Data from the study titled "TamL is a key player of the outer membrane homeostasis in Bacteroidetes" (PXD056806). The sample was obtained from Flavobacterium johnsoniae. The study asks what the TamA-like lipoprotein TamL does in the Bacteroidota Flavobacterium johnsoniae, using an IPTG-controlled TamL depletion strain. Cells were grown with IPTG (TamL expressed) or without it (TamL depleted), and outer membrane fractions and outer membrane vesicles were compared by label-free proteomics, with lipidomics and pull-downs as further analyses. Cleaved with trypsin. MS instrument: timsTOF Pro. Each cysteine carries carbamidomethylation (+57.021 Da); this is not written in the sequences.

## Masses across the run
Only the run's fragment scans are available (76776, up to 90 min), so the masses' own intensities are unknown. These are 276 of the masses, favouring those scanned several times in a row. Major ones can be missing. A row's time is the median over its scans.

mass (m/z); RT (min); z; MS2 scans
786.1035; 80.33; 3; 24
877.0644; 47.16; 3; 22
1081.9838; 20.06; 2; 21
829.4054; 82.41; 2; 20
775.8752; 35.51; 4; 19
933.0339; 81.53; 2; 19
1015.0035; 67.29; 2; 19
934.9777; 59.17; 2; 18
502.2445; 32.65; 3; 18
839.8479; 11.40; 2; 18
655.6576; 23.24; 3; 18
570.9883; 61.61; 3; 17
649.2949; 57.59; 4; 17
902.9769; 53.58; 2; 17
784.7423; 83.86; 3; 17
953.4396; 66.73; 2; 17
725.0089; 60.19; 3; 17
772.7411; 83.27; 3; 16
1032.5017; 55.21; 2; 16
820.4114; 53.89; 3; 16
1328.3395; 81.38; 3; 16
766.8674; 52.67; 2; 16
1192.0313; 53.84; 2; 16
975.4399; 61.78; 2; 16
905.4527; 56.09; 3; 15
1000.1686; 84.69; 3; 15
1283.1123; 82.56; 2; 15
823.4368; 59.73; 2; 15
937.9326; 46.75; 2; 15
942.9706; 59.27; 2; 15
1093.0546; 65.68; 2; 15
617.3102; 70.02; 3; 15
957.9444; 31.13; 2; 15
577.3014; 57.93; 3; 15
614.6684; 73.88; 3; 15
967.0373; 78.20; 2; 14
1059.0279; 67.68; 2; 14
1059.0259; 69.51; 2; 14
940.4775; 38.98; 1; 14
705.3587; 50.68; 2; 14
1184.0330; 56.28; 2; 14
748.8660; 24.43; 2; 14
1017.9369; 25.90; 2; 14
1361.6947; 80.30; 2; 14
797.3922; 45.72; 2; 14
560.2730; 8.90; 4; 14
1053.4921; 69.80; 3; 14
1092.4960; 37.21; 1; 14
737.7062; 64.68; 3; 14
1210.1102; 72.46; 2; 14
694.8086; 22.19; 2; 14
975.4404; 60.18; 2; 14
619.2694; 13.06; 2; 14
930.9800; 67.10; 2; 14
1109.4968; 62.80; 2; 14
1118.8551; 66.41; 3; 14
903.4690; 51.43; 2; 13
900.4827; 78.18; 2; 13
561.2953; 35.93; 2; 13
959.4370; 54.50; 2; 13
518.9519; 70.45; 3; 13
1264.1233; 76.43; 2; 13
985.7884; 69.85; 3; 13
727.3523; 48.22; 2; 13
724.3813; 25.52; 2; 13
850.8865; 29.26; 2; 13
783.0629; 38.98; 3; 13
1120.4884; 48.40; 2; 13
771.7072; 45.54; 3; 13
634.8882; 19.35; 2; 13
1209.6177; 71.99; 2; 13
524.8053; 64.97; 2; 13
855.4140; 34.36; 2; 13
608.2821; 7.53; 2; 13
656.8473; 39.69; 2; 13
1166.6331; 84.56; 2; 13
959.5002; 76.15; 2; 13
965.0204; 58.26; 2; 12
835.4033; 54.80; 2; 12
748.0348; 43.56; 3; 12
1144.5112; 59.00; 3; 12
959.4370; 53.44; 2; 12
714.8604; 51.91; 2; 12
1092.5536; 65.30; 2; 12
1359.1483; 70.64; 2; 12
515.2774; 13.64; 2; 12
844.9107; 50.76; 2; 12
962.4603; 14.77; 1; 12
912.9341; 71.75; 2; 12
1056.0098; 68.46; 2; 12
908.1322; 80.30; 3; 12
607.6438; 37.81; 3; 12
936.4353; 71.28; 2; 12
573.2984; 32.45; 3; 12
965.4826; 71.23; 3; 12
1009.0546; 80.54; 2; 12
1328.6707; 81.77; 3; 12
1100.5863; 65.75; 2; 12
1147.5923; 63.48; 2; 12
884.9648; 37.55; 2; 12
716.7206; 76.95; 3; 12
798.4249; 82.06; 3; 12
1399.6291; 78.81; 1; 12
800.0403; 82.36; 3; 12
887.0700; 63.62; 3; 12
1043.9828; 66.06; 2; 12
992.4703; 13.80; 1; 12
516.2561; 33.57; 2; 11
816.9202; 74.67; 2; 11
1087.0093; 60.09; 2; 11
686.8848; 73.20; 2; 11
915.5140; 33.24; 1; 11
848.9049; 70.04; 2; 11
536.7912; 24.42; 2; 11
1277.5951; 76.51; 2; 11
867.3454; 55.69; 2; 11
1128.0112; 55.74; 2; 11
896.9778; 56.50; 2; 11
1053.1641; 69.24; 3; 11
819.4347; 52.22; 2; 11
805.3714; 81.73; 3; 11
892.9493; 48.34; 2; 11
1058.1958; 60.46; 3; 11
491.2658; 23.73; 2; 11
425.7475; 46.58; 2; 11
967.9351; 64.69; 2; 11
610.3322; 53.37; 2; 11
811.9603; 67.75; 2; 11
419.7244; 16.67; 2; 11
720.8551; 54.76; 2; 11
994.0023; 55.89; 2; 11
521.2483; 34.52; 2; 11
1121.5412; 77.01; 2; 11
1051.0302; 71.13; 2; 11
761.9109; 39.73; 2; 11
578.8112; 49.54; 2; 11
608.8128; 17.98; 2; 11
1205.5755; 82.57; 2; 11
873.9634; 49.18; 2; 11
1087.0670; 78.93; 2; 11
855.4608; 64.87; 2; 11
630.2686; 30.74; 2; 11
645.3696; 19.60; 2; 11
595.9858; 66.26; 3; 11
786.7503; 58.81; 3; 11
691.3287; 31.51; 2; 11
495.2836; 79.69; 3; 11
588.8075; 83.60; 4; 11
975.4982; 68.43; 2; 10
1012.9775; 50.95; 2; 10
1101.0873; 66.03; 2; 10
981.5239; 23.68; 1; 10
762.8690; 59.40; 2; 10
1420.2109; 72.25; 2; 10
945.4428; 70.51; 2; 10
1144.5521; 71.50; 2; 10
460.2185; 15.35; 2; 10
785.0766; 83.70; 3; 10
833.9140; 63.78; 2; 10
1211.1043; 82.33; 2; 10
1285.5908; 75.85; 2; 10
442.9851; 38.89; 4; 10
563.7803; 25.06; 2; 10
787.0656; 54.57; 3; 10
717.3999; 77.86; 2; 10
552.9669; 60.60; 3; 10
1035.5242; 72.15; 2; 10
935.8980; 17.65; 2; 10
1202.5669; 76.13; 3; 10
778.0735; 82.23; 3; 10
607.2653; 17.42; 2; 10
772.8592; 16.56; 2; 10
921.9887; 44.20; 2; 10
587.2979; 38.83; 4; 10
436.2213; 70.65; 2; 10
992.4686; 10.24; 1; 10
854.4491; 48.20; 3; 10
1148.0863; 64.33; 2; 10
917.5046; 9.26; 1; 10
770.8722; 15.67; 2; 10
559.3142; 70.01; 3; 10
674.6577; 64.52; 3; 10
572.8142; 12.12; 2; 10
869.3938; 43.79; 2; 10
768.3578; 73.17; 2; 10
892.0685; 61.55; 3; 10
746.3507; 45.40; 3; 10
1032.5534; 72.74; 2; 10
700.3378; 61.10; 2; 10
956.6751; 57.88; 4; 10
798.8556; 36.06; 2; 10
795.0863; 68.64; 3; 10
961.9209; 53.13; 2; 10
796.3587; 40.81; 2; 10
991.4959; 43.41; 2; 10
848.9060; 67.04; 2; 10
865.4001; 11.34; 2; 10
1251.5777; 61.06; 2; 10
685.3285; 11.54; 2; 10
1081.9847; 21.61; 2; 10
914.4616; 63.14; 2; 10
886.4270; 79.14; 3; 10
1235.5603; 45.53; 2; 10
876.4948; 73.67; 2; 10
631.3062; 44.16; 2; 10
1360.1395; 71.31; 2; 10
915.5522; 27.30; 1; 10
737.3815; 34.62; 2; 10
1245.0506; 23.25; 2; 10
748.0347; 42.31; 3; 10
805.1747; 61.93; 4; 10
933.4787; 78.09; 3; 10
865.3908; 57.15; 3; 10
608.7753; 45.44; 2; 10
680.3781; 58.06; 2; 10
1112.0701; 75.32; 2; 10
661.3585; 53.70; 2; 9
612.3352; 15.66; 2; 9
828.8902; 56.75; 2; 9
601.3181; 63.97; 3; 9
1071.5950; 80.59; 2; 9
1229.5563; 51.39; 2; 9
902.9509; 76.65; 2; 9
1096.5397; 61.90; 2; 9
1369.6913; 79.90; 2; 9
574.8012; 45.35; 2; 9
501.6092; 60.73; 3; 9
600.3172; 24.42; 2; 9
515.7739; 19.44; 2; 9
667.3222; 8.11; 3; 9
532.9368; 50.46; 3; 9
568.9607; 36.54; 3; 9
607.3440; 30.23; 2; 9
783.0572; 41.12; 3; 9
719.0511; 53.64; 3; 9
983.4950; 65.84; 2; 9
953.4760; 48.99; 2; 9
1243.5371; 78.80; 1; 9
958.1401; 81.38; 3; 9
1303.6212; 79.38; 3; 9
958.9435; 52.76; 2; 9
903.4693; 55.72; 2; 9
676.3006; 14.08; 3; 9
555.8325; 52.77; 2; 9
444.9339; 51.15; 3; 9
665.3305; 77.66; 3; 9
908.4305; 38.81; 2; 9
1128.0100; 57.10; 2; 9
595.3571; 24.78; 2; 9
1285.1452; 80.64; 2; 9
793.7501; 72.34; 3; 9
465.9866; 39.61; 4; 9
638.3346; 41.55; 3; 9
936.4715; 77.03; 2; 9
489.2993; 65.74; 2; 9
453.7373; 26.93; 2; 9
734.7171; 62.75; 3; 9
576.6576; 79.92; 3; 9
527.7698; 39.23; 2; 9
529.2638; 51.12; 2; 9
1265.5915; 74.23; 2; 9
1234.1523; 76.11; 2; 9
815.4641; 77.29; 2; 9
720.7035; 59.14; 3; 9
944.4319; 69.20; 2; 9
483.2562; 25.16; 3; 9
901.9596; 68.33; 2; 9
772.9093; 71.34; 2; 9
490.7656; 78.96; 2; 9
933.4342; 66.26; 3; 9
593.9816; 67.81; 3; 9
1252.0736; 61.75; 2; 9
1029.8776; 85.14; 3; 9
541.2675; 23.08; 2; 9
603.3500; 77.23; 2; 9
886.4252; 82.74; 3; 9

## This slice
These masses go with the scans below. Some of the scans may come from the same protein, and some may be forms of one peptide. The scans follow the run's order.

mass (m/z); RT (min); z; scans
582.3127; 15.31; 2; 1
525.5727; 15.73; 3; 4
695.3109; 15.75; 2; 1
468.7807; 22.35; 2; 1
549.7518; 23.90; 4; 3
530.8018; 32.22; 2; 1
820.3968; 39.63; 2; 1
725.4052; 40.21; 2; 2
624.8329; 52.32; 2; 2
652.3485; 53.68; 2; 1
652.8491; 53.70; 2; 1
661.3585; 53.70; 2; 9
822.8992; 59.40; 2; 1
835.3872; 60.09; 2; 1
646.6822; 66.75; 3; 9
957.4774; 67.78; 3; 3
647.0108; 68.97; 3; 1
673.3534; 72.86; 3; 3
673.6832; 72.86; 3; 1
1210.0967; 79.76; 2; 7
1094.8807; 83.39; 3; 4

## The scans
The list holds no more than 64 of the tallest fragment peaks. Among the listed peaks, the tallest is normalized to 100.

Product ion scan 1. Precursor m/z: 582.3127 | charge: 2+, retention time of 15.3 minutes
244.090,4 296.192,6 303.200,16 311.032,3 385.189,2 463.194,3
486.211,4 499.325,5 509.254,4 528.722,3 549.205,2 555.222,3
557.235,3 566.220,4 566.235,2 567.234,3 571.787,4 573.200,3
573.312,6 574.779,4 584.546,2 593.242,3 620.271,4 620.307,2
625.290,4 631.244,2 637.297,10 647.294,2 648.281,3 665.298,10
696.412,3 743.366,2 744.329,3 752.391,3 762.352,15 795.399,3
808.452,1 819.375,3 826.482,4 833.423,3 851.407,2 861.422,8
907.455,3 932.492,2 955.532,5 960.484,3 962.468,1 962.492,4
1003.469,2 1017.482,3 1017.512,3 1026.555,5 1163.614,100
Fragment annotation: 303.20: y3, 499.33: y5, 826.48: y8, 955.53: y9, 1026.56: y10, 566.24: b5, 665.30: b6, 762.35: b7, 861.42: b8, 960.48: b9, 1017.51: b10, 509.25: b10++, 549.21: b5-NH3, 647.29: b6-H2O, 648.28: b6-NH3, 744.33: b7-H2O, 833.42: a8, 932.49: a9, 573.31: precursor-H2O++, 1163.61: precursor
Likeliest peptide: HAENNVPVVGK 0.99

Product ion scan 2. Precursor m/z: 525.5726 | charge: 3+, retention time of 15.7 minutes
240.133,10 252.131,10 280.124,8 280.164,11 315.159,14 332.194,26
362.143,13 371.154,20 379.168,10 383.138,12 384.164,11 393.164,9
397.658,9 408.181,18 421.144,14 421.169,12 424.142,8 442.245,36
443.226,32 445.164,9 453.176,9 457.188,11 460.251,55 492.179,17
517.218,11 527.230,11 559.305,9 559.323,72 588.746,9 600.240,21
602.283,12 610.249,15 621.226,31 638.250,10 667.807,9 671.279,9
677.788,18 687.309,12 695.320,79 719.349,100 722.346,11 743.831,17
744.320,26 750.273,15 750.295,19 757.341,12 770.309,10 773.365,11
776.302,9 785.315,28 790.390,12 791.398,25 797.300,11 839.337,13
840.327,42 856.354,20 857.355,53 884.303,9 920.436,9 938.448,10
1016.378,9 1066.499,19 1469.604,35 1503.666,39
Fragment annotation: 332.19: y3, 460.25: y4, 559.32: y5, 280.16: y5++, 719.35: y6, 790.39: y7, 1066.50: y9, 602.28: y10++, 695.32: y12++, 1503.67: y13, 638.25: b6, 785.32: b7, 393.16: b7++, 856.35: b8, 1016.38: b9, 443.23: y4-NH3, 773.37: y7-NH3, 920.44: y8-NH3, 743.83: y13-NH3++, 492.18: b5-NH3, 621.23: b6-NH3, 384.16: b7-H2O++, 839.34: b8-NH3, 453.18: int(GEHE)
Likeliest peptide: ANGEHEFACVQGQK 0.99

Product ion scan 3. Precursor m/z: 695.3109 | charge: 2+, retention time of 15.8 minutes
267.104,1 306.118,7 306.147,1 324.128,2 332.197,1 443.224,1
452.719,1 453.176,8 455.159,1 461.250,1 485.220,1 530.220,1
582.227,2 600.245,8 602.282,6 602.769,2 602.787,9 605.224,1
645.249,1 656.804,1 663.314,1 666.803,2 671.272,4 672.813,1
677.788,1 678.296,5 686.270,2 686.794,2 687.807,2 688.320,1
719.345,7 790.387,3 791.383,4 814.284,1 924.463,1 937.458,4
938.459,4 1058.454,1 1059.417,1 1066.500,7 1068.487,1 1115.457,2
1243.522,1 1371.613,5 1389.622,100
Against scan 2, the neutral mass is about 185.09 Da lighter. Recurring here: scan 2's y3, y6, y7, y9 and y10++. Moved by the same mass: scan 2's b8 to 671.27 (b6 here).
Fragment annotation: 332.20: y3, 719.35: y6, 790.39: y7, 937.46: y8, 1066.50: y9, 602.28: y10++, 666.80: y11++, 324.13: b3, 453.18: b4, 600.25: b5, 671.27: b6, 1058.45: b9, 1115.46: b10, 1243.52: b11, 443.22: y4-NH3, 306.12: b3-H2O, 582.23: b5-H2O, 686.79: precursor-NH3++, 1389.62: precursor, 938.46: y8 iso1
Likeliest peptide: GEHEFACVQGQK 0.99

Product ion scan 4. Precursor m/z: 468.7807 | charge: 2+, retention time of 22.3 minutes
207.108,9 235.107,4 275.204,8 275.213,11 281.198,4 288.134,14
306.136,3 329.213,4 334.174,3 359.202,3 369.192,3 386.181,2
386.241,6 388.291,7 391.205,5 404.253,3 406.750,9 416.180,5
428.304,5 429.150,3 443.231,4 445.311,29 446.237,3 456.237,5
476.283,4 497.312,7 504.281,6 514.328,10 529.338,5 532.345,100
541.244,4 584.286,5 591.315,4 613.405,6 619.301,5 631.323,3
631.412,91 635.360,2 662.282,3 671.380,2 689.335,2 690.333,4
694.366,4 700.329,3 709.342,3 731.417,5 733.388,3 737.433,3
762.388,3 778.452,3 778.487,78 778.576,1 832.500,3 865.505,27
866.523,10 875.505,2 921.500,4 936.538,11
Fragment annotation: 275.20: y2, 388.29: y3, 445.31: y4, 532.35: y5, 631.41: y6, 778.49: y7, 865.51: y8, 514.33: y5-H2O, 613.41: y6-H2O, 288.13: b3-H2O, 235.11: int(SF), 334.17: int(SFV), 386.24: int(SGLK)
Likeliest peptide: ASFVSGLKK 0.99

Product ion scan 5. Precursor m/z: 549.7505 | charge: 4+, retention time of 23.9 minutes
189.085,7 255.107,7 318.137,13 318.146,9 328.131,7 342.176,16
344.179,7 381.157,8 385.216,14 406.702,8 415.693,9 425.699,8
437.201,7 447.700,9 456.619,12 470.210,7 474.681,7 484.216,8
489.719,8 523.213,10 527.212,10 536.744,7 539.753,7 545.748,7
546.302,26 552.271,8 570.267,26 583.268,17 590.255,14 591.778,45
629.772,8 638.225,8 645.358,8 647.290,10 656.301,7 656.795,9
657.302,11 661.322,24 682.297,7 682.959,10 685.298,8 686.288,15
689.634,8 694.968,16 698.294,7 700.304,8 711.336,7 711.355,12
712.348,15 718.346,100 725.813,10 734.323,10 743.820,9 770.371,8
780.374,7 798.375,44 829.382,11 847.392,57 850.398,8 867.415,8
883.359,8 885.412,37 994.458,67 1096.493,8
Fragment annotation: 546.30: y4, 661.32: y5, 718.35: y6, 847.39: y7, 994.46: y8, 591.78: y10++, 656.30: y11++, 694.97: y17+++, 385.22: b3, 711.36: b5, 798.38: b6, 885.41: b7, 829.38: y7-H2O, 415.69: y7-NH3++, 539.75: y9-NH3++, 583.27: y10-NH3++, 647.29: y11-H2O++, 734.32: y13-H2O++, 780.37: b6-H2O, 867.42: b7-H2O, 570.27: int(RYYS)
Likeliest peptide: IDRYYSSESTFEGDNERK 0.99

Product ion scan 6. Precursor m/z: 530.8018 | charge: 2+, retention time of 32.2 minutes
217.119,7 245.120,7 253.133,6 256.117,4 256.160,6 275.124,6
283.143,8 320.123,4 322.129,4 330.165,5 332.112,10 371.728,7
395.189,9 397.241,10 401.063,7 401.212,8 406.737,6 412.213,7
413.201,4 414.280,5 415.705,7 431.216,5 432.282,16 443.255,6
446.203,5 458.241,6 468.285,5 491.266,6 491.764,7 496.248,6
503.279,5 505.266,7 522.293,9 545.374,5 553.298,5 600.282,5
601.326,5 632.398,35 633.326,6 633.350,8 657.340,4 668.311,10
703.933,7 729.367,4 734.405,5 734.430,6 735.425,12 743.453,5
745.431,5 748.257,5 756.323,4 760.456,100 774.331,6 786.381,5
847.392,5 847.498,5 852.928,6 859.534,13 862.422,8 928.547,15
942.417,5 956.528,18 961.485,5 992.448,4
Fragment annotation: 432.28: y4, 632.40: y6, 760.46: y7, 859.53: y8, 371.73: y7-H2O++, 928.55: y9-H2O, 283.14: b3-H2O, 522.29: precursor-NH3++
Likeliest peptide: NSVQSITLAK 0.99

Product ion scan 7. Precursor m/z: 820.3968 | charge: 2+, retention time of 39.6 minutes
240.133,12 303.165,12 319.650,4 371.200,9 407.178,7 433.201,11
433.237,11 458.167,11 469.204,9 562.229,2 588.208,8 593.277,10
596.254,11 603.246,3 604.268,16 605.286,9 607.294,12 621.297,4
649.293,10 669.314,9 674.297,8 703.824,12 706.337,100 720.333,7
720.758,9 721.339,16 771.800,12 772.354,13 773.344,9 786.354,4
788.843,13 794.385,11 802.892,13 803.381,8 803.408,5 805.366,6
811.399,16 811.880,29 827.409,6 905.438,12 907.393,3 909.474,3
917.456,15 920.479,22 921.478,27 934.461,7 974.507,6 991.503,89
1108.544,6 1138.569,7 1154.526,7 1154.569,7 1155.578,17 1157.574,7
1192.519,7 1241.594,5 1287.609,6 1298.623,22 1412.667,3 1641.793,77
Fragment annotation: 433.20: y4, 605.29: y6, 706.34: y7, 920.48: y9, 991.50: y10, 1154.57: y11, 1241.59: y12, 621.30: y12++, 1298.62: y13, 1412.67: y14, 649.29: b7, 720.33: b8, 934.46: b10, 469.20: b6-NH3, 803.38: b9-H2O, 811.40: precursor-H2O++, 811.88: precursor-NH3++
Likeliest peptide: GGLNGSYATITTADGNK 0.99

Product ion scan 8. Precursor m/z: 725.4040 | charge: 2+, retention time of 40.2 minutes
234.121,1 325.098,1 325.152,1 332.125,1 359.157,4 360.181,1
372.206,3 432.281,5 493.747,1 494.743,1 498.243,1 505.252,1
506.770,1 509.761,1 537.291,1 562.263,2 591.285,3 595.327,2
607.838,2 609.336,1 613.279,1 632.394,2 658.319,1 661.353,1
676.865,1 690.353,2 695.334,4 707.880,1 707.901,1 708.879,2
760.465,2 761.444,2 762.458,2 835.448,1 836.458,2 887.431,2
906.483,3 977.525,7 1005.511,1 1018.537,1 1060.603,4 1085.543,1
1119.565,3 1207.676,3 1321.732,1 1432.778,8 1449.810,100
Against scan 6, this peptide measures about 389.20 Da heavier. Recurring here: that scan's y4, y6 and y7.
Fragment annotation: 432.28: y4, 632.39: y6, 760.47: y7, 1060.60: y10, 1207.68: y11, 1321.73: y12, 661.35: y12++, 591.29: b5, 690.35: b6, 1018.54: b9, 509.76: b9++, 1119.57: b10, 595.33: y11-H2O++, 372.21: b3-H2O, 887.43: b8-H2O, 607.84: b11-H2O++, 1449.81: precursor
Likeliest peptide: KNFNSVQSITLAK 0.99

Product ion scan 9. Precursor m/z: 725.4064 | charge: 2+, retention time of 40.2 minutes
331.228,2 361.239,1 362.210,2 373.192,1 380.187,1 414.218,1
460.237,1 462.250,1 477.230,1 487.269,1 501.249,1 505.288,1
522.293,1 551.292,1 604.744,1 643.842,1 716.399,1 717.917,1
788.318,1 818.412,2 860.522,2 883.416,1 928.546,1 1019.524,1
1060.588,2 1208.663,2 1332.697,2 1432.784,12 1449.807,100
Fragment annotation: 331.23: y3, 1060.59: y10, 818.41: b7, 928.55: y9-H2O, 522.29: y10-NH3++, 373.19: b3-NH3, 501.25: b9-NH3++, 551.29: b10-H2O++, 643.84: b12-NH3++, 716.40: precursor-H2O++, 1449.81: precursor
Likeliest peptide: KNFNSVQSITLAK 0.70

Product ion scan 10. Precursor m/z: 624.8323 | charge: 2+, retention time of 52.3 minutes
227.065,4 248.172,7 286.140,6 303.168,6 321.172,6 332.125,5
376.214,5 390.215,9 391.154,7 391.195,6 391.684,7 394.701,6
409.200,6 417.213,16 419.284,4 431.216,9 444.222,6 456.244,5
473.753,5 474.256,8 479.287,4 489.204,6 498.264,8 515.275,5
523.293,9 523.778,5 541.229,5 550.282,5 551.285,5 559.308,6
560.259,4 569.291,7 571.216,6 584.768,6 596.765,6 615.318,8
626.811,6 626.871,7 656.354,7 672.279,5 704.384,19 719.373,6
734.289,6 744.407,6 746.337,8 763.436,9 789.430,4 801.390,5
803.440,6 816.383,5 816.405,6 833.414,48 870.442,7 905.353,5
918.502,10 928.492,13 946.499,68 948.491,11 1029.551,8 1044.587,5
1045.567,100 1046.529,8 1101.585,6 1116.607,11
Fragment annotation: 303.17: y3, 390.22: b3, 704.38: b6, 833.41: b7, 417.21: b7++, 946.50: b8, 473.75: b8++, 1045.57: b9, 523.29: b9++, 1116.61: b10, 286.14: y3-NH3, 816.38: b7-NH3, 928.49: b8-H2O, 248.17: a2, 918.50: a8, 456.24: int(NEIV)
Likeliest peptide: KFNLSNEIVAN 0.99

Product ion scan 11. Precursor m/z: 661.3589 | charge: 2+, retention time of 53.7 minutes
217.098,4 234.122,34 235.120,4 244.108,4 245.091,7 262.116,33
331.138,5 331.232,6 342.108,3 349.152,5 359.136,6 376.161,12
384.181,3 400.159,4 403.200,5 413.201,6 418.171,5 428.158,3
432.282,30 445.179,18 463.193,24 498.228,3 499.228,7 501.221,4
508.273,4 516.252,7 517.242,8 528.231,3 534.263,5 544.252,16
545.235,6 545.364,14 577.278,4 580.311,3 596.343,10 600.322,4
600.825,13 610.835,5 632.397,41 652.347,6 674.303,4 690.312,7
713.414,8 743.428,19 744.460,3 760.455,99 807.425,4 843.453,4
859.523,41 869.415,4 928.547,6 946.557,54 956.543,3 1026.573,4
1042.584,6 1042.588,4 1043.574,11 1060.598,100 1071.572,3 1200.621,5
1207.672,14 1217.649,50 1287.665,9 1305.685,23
Against scan 8, the neutral mass is about 128.09 Da lighter. Shared peaks include scan 8's y4, y6, y7, y10 and y11. Moved by the same mass: scan 8's b5 to 463.19 (b4 here).
Fragment annotation: 331.23: y3, 432.28: y4, 545.36: y5, 632.40: y6, 760.46: y7, 859.52: y8, 946.56: y9, 1060.60: y10, 1207.67: y11, 262.12: b2, 376.16: b3, 463.19: b4, 690.31: b6, 743.43: y7-NH3, 928.55: y9-H2O, 1042.59: y10-H2O, 1043.57: y10-NH3, 244.11: b2-H2O, 245.09: b2-NH3, 359.14: b3-NH3, 445.18: b4-H2O, 544.25: b5-H2O, 545.24: b5-NH3, 234.12: a2, 652.35: precursor-H2O++, 331.14: int(FNS-H2O), 349.15: int(FNS)
Likeliest peptide: NFNSVQSITLAK 0.99

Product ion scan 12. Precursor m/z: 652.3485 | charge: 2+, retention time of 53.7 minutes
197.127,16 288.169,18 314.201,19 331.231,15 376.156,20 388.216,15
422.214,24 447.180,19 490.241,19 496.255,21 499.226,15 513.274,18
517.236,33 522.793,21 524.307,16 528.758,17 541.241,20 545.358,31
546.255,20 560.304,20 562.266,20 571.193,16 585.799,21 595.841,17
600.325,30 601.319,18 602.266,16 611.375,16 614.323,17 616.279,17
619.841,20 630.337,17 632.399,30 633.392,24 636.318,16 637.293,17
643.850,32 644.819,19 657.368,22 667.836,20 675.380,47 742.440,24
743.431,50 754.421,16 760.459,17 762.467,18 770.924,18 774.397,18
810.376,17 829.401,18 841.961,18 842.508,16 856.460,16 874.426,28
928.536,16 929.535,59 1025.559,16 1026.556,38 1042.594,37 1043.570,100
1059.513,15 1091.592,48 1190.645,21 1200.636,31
Relative to scan 11, the neutral mass is about 18.02 Da lighter. Recurring here: scan 11's b3, y3, y5, y6 and y7. Moved by the same mass: scan 11's y9 to 928.54, y10 to 1042.59.
Fragment annotation: 331.23: y3, 545.36: y5, 632.40: y6, 760.46: y7, 928.54: y9, 1042.59: y10, 376.16: b3, 314.20: y3-NH3, 742.44: y7-H2O, 743.43: y7-NH3, 842.51: y8-NH3, 1025.56: y10-NH3, 513.27: y10-NH3++, 643.85: precursor-NH3++
Likeliest peptide: NFNS(-h2o)VQSITLAK 0.85

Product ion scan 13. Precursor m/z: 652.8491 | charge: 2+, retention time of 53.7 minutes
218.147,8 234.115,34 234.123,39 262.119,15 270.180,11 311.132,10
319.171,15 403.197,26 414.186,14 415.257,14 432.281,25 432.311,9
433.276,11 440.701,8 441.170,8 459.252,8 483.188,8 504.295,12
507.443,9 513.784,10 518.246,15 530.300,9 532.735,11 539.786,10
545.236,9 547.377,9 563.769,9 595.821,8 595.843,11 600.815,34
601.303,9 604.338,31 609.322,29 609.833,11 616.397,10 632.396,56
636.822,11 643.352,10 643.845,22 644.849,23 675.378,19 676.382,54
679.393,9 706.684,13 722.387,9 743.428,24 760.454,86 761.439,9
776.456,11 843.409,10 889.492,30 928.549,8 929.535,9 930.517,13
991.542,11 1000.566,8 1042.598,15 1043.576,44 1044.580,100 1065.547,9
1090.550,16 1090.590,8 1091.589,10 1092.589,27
Against scan 11, this peptide measures about 17.02 Da lighter. Shared peaks include scan 11's b2, y4, y6 and y7. Shifted by that mass: that scan's y10 to 1043.58.
Fragment annotation: 218.15: y2, 432.28: y4, 632.40: y6, 760.45: y7, 1043.58: y10, 595.82: y11++, 262.12: b2, 545.24: b5, 415.26: y4-NH3, 743.43: y7-NH3, 928.55: y9-H2O, 929.54: y9-NH3, 513.78: y10-NH3++, 234.12: a2, 643.85: precursor-H2O++
Likeliest peptide: NFN(-nh3)SVQSITLAK 0.70

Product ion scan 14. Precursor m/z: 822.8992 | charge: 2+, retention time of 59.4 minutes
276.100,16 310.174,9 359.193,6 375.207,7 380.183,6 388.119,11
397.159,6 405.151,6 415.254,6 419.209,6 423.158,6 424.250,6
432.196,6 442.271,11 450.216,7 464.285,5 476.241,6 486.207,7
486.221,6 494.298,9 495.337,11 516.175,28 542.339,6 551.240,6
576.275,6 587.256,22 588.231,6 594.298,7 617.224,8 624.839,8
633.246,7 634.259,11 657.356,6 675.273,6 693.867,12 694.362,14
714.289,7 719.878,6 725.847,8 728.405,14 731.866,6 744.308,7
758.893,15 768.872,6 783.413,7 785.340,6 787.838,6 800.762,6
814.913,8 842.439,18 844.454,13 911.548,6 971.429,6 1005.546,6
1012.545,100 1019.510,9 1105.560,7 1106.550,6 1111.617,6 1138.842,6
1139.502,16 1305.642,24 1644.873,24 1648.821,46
Fragment annotation: 310.17: y2, 494.30: y4, 657.36: y5, 728.41: y6, 842.44: y7, 1012.55: y9, 1111.62: y10, 693.87: y12++, 633.25: b5, 388.12: b3-H2O, 516.18: b4-H2O, 785.34: b7-H2O, 971.43: b9-NH3
Likeliest peptide: EEM(ox)QVGINAYALYK 0.50 / EEM(ox)QVGLNAYALYK 0.50

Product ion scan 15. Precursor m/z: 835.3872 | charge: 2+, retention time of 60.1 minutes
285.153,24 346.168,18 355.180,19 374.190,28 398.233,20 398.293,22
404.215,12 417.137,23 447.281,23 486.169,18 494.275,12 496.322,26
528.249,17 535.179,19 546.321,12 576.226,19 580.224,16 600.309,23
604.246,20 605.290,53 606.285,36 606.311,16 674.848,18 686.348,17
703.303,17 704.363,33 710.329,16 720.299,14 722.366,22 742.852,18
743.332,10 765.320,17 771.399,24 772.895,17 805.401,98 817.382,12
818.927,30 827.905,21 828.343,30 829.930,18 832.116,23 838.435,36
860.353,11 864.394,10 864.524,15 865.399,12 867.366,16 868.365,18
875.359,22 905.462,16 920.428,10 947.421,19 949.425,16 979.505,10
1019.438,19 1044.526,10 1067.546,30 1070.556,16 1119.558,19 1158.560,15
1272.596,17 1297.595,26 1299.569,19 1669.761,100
Fragment annotation: 404.22: y4, 605.29: y6, 704.36: y7, 805.40: y8, 1067.55: y10, 1297.60: y12, 686.35: y7-H2O, 355.18: b3-H2O
Likeliest peptide: VSWDN(deam)YVTVSNADAK 0.40 / VSWDNYVTVSNADAK at M+1 0.25 / VSWDNYVTVSN(deam)ADAK 0.05

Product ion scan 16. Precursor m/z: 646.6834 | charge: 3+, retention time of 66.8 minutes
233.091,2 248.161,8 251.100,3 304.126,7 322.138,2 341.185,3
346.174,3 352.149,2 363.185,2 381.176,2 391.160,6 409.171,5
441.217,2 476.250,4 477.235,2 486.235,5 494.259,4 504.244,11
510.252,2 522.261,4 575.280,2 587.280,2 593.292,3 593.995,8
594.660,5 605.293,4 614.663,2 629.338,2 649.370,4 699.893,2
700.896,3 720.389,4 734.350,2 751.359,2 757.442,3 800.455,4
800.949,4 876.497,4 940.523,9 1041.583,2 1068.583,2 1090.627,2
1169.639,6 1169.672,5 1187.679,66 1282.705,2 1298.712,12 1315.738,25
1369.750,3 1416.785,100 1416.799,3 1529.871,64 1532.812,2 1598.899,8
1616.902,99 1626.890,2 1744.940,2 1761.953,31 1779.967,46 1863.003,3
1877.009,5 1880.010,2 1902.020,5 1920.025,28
Fragment annotation: 248.16: y2, 363.19: y3, 510.25: y4, 720.39: y6, 876.50: y7, 1090.63: y9, 1187.68: y10, 1315.74: y11, 1416.79: y12, 1529.87: y13, 1616.90: y14, 1779.97: y15, 594.00: y15+++, 322.14: b3, 409.17: b4, 522.26: b5, 751.36: b7, 1169.67: y10-H2O, 1298.71: y11-NH3, 649.37: y11-H2O++, 699.89: y12-H2O++, 1598.90: y14-H2O, 1761.95: y15-H2O, 1863.00: y16-H2O, 304.13: b3-H2O, 391.16: b4-H2O, 504.24: b5-H2O, 605.29: b6-H2O, 381.18: a4, 494.26: a5, 352.15: int(TYS), 477.24: int(IFDT)
Likeliest peptide: GTYSLTQPTIRPIFDTK 0.99

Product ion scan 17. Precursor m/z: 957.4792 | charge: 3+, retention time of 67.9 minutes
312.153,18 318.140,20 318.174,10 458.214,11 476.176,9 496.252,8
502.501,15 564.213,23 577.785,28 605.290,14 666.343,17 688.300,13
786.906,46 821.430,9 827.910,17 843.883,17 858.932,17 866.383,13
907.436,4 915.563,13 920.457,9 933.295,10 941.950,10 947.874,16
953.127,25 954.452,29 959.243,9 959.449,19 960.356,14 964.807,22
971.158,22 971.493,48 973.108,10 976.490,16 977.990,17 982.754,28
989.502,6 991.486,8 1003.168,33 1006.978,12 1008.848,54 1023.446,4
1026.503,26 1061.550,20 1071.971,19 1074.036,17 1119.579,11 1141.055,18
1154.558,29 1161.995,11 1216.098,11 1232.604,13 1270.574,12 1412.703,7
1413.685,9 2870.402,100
Fragment annotation: 318.17: y3, 605.29: y6, 920.46: y9, 496.25: y10++, 1154.56: y11, 577.79: y11++, 1141.06: y23++, 786.91: b15++, 858.93: b17++, 1026.50: b20++, 954.45: y20-NH3++, 1232.60: y25-NH3++, 1074.04: b21-H2O++, 2870.40: precursor
Likeliest peptide: KFNLSNEIVANGGLN(deam)GSYATITTADGNK 0.45 / KFNLSNEIVAN(deam)GGLNGSYATITTADGNK 0.30

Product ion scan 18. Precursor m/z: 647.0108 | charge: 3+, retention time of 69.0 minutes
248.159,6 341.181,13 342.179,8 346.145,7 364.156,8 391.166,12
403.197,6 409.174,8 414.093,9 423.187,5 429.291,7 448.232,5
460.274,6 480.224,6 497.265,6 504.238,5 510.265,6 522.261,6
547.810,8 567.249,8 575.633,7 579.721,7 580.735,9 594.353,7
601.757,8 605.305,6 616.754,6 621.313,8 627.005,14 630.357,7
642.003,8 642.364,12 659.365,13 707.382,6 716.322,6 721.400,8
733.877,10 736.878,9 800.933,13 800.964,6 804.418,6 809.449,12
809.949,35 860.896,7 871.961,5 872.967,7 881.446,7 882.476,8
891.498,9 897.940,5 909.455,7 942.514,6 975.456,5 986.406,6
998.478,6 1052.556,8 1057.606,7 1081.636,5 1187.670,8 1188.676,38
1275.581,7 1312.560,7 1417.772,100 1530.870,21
Compared with scan 16, this peptide measures about 0.98 Da heavier. Recurring here: scan 16's b4, b5, y2 and y10. Shifted by that mass: that scan's y12 to 1417.77, y13 to 1530.87.
Fragment annotation: 248.16: y2, 510.27: y4, 1187.67: y10, 594.35: y10++, 1417.77: y12, 1530.87: y13, 809.45: y14++, 409.17: b4, 522.26: b5, 800.93: y14-NH3++, 882.48: y15-NH3++, 391.17: b4-H2O, 504.24: b5-H2O, 605.31: b6-H2O
Likeliest peptide: GTYSLTQ(deam)PTIRPIFDTK 0.55

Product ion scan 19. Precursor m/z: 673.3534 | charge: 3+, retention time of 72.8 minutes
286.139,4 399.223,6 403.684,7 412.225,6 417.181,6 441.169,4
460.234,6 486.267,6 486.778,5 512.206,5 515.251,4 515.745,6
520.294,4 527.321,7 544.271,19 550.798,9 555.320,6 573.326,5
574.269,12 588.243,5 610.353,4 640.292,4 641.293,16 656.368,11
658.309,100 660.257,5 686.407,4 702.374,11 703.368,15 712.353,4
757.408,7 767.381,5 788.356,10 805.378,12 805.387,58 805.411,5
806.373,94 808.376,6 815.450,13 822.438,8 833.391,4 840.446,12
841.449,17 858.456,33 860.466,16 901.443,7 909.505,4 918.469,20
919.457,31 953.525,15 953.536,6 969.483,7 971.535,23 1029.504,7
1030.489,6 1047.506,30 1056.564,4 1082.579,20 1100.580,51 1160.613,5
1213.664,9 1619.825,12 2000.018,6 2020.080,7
Fragment annotation: 544.27: y5, 658.31: y6, 805.39: y7, 918.47: y8, 1047.51: y9, 1160.61: y10, 1619.83: y14, 286.14: b3, 399.22: b4, 527.32: b5, 656.37: b6, 757.41: b7, 858.46: b8, 971.54: b9, 486.27: b9++, 1100.58: b10, 550.80: b10++, 1213.66: b11, 641.29: y6-NH3, 788.36: y7-NH3, 901.44: y8-NH3, 1029.50: y9-H2O, 1030.49: y9-NH3, 515.25: y9-H2O++, 515.75: y9-NH3++, 840.45: b8-H2O, 953.53: b9-H2O, 1082.58: b10-H2O, 441.17: int(NT(-h2o)QD)
Likeliest peptide: GDIIKETTLEIFNT(-h2o)QDAK 0.55 / GDIIKETTLEIFNTQD(-h2o)AK 0.35

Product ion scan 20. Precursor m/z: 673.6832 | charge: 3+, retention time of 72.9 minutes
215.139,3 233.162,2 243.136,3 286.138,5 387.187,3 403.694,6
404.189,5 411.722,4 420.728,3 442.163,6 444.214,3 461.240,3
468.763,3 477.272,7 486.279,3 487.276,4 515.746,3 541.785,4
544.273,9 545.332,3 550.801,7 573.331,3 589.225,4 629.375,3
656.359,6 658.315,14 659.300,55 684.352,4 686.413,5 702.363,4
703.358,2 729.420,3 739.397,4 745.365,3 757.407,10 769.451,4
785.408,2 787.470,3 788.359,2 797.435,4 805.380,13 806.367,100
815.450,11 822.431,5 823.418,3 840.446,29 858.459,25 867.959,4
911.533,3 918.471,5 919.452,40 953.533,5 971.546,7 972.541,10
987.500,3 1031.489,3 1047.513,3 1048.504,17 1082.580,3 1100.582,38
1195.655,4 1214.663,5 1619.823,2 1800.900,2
Fragment annotation: 461.24: y4, 659.30: y6, 806.37: y7, 403.69: y7++, 919.45: y8, 1048.50: y9, 286.14: b3, 656.36: b6, 757.41: b7, 858.46: b8, 971.55: b9, 486.28: b9++, 1100.58: b10, 550.80: b10++, 444.21: y4-NH3, 544.27: y5-H2O, 788.36: y7-H2O, 515.75: y9-H2O++, 739.40: b7-H2O, 840.45: b8-H2O, 420.73: b8-H2O++, 953.53: b9-H2O, 477.27: b9-H2O++, 1082.58: b10-H2O, 541.79: b10-H2O++, 1195.66: b11-H2O, 729.42: a7, 215.14: int(TL), 243.14: int(LE)
Likeliest peptide: GDIIKETTLEIFN(-nh3)TQDAK 0.70

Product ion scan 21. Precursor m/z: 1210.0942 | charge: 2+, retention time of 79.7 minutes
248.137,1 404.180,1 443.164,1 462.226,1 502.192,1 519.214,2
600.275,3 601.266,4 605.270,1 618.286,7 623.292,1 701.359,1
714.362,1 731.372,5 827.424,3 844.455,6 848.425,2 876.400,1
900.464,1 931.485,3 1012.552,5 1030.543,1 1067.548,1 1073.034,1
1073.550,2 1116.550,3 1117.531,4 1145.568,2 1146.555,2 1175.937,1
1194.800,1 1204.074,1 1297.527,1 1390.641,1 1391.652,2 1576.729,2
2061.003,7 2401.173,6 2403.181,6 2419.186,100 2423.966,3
Fragment annotation: 701.36: y5, 848.43: y6, 1116.55: y9, 519.21: b4, 618.29: b5, 731.37: b6, 844.46: b7, 931.49: b8, 1030.54: b9, 1145.57: b10, 502.19: b4-NH3, 600.28: b5-H2O, 601.27: b5-NH3, 827.42: b7-NH3, 1012.55: b9-H2O, 248.14: a2, 2419.19: precursor
Likeliest peptide: QFQDVLLSVN(deam)GTPGNFYDYLK 0.85 / QFQDVLLSVNGTPGN(deam)FYDYLK 0.10

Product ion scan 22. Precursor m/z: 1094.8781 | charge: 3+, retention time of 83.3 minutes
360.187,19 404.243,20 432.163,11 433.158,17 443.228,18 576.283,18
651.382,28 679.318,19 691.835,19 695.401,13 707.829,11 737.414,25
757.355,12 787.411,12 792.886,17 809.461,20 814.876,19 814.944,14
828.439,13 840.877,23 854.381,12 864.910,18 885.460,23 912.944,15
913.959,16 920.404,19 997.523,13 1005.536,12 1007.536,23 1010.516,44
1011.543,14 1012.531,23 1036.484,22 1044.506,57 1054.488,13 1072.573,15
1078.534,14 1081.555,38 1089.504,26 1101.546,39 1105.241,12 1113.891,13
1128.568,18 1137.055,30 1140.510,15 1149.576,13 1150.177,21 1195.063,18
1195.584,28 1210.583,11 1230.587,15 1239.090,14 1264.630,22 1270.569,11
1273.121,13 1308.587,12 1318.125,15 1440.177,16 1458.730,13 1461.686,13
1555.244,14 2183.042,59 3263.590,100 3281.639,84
Fragment annotation: 404.24: y4, 737.41: y7, 1010.52: y10, 1081.56: y11, 1458.73: y14, 885.46: y17++, 432.16: b4, 1270.57: b12, 679.32: b13++, 707.83: b14++, 757.36: b15++, 814.88: b16++, 912.94: b18++, 1101.55: b21++, 1137.06: b22++, 1440.18: b28++, 854.38: b17-H2O++, 1036.48: b20-NH3++, 1308.59: b26-NH3++
Likeliest peptide: DMNAGSVHTLIMSGVN(deam)PVYTLADSASFVSGLK 0.85

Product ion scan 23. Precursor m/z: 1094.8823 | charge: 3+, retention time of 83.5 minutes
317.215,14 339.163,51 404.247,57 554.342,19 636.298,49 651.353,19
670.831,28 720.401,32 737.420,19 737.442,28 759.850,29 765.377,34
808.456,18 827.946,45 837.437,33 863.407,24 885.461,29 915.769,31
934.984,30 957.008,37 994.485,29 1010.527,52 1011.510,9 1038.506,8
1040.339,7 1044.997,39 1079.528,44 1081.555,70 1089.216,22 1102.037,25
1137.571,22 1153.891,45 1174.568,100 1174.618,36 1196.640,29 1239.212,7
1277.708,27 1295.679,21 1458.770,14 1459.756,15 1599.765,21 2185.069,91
Fragment annotation: 317.22: y3, 404.25: y4, 737.42: y7, 808.46: y8, 1010.53: y10, 1081.56: y11, 1295.68: y13, 1458.77: y14, 827.95: y16++, 885.46: y17++, 934.98: y18++, 863.41: b17++, 994.49: b19++, 1045.00: b20++, 720.40: y7-NH3, 2185.07: b21-NH3, 1089.22: precursor-NH3+++
Likeliest peptide: DMNAGSVHTLIMSGVN(deam)PVYTLADSASFVSGLK 0.45 / DMN(deam)AGSVHTLIMSGVNPVYTLADSASFVSGLK 0.30

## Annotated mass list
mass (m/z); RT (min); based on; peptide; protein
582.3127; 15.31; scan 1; HAENNVPVVGK; 4Fe-4S ferredoxin, iron-sulfur binding domain protein (A5FJF2)
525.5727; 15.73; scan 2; ANGEHEFACVQGQK; 4Fe-4S ferredoxin, iron-sulfur binding domain protein (A5FJF2)
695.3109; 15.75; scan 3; GEHEFACVQGQK; 4Fe-4S ferredoxin, iron-sulfur binding domain protein (A5FJF2)
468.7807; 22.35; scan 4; ASFVSGLKK; 4Fe-4S ferredoxin, iron-sulfur binding domain protein (A5FJF2)
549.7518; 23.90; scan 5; IDRYYSSESTFEGDNERK; 4Fe-4S ferredoxin, iron-sulfur binding domain protein (A5FJF2)
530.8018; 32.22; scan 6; NSVQSITLAK; 4Fe-4S ferredoxin, iron-sulfur binding domain protein (A5FJF2)
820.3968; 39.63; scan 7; GGLNGSYATITTADGNK; 4Fe-4S ferredoxin, iron-sulfur binding domain protein (A5FJF2)
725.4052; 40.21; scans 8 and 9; KNFNSVQSITLAK; 4Fe-4S ferredoxin, iron-sulfur binding domain protein (A5FJF2)
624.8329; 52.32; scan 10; KFNLSNEIVAN; 4Fe-4S ferredoxin, iron-sulfur binding domain protein (A5FJF2)
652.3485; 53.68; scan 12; NFNS(-h2o)VQSITLAK; 4Fe-4S ferredoxin, iron-sulfur binding domain protein (A5FJF2)
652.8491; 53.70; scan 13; NFN(-nh3)SVQSITLAK (uncertain); 4Fe-4S ferredoxin, iron-sulfur binding domain protein (A5FJF2), if the peptide is right
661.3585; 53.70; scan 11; NFNSVQSITLAK; 4Fe-4S ferredoxin, iron-sulfur binding domain protein (A5FJF2)
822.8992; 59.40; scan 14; EEM(ox)QVGINAYALYK (I or L uncertain); 4Fe-4S ferredoxin, iron-sulfur binding domain protein (A5FJF2)
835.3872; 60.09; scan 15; VSWDN(deam)YVTVSNADAK (only a guess); 4Fe-4S ferredoxin, iron-sulfur binding domain protein (A5FJF2), if the peptide is right
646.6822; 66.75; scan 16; GTYSLTQPTIRPIFDTK; 4Fe-4S ferredoxin, iron-sulfur binding domain protein (A5FJF2)
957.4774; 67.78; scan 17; KFNLSNEIVANGGLN(deam)GSYATITTADGNK (only a guess); 4Fe-4S ferredoxin, iron-sulfur binding domain protein (A5FJF2), if the peptide is right
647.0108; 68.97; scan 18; GTYSLTQ(deam)PTIRPIFDTK (uncertain); 4Fe-4S ferredoxin, iron-sulfur binding domain protein (A5FJF2), if the peptide is right
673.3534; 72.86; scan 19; GDIIKETTLEIFNT(-h2o)QDAK (site uncertain); 4Fe-4S ferredoxin, iron-sulfur binding domain protein (A5FJF2)
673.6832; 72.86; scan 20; GDIIKETTLEIFN(-nh3)TQDAK (uncertain); 4Fe-4S ferredoxin, iron-sulfur binding domain protein (A5FJF2), if the peptide is right
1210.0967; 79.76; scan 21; QFQDVLLSVN(deam)GTPGNFYDYLK (site uncertain); 4Fe-4S ferredoxin, iron-sulfur binding domain protein (A5FJF2)
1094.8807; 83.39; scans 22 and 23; DMNAGSVHTLIMSGVN(deam)PVYTLADSASFVSGLK; 4Fe-4S ferredoxin, iron-sulfur binding domain protein (A5FJF2)

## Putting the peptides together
- Scans 1, 2, 3, 4, 5, 6, 7, 8, 10, 11, 12, 14, 16, 19, 21 and 22: 15 peptides of 4Fe-4S ferredoxin, iron-sulfur binding domain protein (Fjoh_1635, A5FJF2). These scans cover residues 395-427, 466-503, 600-627, 658-697, 703-720, 774-784 and 798-815 of its 1019 residues. Scans 9, 13, 15, 17, 18, 20 and 23 may belong here too.